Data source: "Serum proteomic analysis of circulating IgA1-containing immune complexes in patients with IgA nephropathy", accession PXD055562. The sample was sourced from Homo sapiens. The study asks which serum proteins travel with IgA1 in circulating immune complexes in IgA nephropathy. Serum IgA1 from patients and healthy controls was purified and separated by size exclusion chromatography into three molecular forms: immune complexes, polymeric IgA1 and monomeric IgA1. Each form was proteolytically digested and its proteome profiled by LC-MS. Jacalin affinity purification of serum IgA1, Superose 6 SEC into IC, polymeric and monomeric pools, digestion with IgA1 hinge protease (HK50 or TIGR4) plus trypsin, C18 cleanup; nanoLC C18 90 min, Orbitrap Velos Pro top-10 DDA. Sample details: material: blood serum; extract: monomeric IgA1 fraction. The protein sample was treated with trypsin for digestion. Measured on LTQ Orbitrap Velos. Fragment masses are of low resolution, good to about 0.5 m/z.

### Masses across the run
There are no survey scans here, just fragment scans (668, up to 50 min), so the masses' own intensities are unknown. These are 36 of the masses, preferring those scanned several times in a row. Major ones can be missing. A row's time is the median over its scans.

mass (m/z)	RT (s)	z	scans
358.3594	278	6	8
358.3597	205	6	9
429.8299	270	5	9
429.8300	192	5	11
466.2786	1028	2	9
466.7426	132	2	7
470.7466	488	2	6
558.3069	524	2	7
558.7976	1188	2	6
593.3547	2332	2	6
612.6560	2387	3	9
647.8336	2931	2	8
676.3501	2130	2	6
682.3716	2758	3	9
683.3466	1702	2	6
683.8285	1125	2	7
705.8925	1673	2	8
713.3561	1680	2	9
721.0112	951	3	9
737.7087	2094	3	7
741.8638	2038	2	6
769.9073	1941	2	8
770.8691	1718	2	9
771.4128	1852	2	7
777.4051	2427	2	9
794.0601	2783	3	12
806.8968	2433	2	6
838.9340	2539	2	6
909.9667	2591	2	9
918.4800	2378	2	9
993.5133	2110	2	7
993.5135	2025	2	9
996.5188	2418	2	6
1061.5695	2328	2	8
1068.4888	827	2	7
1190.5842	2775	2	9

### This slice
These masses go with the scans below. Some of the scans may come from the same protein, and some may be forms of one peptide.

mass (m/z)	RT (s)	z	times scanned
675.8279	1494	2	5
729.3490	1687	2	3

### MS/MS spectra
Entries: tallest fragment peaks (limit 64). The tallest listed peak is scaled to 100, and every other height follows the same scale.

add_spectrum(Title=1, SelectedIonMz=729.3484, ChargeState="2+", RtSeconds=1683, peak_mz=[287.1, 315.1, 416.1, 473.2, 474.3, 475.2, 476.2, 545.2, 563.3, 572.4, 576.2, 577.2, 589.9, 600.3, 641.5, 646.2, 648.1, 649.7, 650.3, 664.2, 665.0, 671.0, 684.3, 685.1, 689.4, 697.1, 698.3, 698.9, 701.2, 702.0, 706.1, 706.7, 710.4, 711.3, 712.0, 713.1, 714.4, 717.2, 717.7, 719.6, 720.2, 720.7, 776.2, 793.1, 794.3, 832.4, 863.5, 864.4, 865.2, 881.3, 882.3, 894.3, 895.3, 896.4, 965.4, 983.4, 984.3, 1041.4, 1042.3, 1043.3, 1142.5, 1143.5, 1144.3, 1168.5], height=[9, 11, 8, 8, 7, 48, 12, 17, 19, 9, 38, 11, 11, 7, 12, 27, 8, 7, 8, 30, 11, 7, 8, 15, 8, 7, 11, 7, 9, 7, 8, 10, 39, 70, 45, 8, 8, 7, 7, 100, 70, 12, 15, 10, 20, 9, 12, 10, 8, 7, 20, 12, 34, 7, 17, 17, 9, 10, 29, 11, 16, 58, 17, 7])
Best match: SLGASESSYTSVNR
Match probability: 90%
Protein: Uroplakin-3a (UPK3A, O75631)
Annotation:
m/z 475.2: y4
m/z 576.2: y5
m/z 1042.3: y9
m/z 416.1: b5
m/z 545.2: b6
m/z 882.3: b9
m/z 983.4: b10
m/z 701.2: b8-H2O
m/z 965.4: b10-H2O
m/z 720.2: precursor-H2O 2+
m/z 476.2: y4 isotope
m/z 577.2: y5 isotope
m/z 984.3: b10 isotope
m/z 1043.3: y9 isotope

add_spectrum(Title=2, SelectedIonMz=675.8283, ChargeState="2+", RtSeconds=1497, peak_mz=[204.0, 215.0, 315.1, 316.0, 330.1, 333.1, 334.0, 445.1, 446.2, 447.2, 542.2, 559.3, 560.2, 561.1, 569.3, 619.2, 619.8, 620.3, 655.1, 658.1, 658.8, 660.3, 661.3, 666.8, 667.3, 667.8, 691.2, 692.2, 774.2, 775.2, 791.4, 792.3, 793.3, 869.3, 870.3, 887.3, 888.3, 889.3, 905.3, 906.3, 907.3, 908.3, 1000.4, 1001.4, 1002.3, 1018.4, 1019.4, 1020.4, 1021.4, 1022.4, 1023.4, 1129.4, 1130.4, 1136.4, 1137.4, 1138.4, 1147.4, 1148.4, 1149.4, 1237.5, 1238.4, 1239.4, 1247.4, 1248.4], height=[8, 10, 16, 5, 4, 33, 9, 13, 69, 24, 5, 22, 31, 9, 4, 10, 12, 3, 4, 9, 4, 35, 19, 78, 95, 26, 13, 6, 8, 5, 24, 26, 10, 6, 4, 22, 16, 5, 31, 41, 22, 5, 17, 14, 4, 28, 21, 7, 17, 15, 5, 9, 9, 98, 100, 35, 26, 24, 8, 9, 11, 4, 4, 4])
Best match: NSEAASETQTKGK
Match probability: 75%
Competing matches: EWEDSKRWSK 5%; something unlisted 20%
Protein: Sperm-associated antigen 1 (SPAG1, Q07617), if the peptide is right
Annotation (first sequence):
m/z 204.0: y2
m/z 791.4: y7
m/z 560.2: b6
m/z 1147.4: b11
m/z 315.1: y3-NH3
m/z 774.2: y7-NH3
m/z 542.2: b6-H2O
m/z 1129.4: b11-H2O
m/z 1130.4: b11-NH3
m/z 445.1: a5
m/z 667.3: precursor-H2O 2+
m/z 1148.4: b11 isotope

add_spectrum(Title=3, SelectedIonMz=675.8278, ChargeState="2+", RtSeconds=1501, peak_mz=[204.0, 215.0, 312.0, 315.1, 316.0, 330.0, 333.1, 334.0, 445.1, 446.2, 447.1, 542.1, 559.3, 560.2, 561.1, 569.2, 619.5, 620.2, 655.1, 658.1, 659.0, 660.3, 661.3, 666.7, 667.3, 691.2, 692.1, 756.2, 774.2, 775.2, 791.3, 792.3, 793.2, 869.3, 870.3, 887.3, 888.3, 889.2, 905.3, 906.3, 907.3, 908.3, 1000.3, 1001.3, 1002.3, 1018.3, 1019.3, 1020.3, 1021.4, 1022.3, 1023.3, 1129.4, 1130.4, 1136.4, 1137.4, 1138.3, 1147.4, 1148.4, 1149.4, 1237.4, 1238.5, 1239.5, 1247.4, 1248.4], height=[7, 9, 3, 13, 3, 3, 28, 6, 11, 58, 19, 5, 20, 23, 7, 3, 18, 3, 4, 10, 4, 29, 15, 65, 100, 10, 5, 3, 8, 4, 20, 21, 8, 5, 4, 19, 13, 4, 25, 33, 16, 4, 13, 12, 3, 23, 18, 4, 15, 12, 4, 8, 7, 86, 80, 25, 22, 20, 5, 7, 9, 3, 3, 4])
Best match: NSEAASETQTKGK
Match probability: 60%
Competing matches: EWEDSKRWSK 10%; something unlisted 30%
Protein: Sperm-associated antigen 1 (SPAG1, Q07617), if the peptide is right
Annotation (first sequence):
m/z 204.0: y2
m/z 791.3: y7
m/z 560.2: b6
m/z 1147.4: b11
m/z 315.1: y3-NH3
m/z 774.2: y7-NH3
m/z 542.1: b6-H2O
m/z 1129.4: b11-H2O
m/z 445.1: a5
m/z 666.7: precursor-H2O 2+
m/z 775.2: y7-NH3 isotope
m/z 1148.4: b11 isotope

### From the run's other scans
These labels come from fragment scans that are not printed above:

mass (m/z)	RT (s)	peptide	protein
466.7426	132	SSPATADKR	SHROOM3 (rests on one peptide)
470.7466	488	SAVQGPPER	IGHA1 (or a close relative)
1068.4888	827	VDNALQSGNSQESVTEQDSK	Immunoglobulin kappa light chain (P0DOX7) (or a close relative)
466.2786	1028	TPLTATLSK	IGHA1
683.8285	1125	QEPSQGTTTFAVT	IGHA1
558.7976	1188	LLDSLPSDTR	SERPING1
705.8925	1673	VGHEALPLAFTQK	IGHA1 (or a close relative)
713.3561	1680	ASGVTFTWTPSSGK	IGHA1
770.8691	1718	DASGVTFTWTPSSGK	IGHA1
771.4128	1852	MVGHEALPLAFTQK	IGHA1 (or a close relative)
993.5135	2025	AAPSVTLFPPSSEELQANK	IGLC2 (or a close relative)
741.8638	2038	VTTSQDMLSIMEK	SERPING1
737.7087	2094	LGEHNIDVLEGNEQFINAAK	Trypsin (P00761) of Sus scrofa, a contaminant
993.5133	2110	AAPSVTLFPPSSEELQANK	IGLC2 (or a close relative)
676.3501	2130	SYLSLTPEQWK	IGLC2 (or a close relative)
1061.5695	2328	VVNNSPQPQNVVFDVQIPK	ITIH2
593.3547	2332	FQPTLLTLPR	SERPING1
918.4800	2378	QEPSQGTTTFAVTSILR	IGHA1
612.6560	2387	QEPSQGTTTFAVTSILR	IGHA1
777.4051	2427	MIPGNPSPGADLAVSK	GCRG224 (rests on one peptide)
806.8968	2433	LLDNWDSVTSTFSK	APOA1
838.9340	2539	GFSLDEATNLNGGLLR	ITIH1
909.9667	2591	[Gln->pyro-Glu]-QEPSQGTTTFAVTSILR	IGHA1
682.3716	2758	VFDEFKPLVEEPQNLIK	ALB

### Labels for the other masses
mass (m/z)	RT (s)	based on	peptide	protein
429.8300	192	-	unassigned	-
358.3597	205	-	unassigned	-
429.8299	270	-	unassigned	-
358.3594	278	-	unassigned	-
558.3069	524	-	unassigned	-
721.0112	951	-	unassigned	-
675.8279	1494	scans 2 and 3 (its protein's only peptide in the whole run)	NSEAASETQTKGK (uncertain)	SPAG1, if the peptide is right (rests on one peptide)
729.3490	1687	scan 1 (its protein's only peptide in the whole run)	SLGASESSYTSVNR	UPK3A (rests on one peptide)
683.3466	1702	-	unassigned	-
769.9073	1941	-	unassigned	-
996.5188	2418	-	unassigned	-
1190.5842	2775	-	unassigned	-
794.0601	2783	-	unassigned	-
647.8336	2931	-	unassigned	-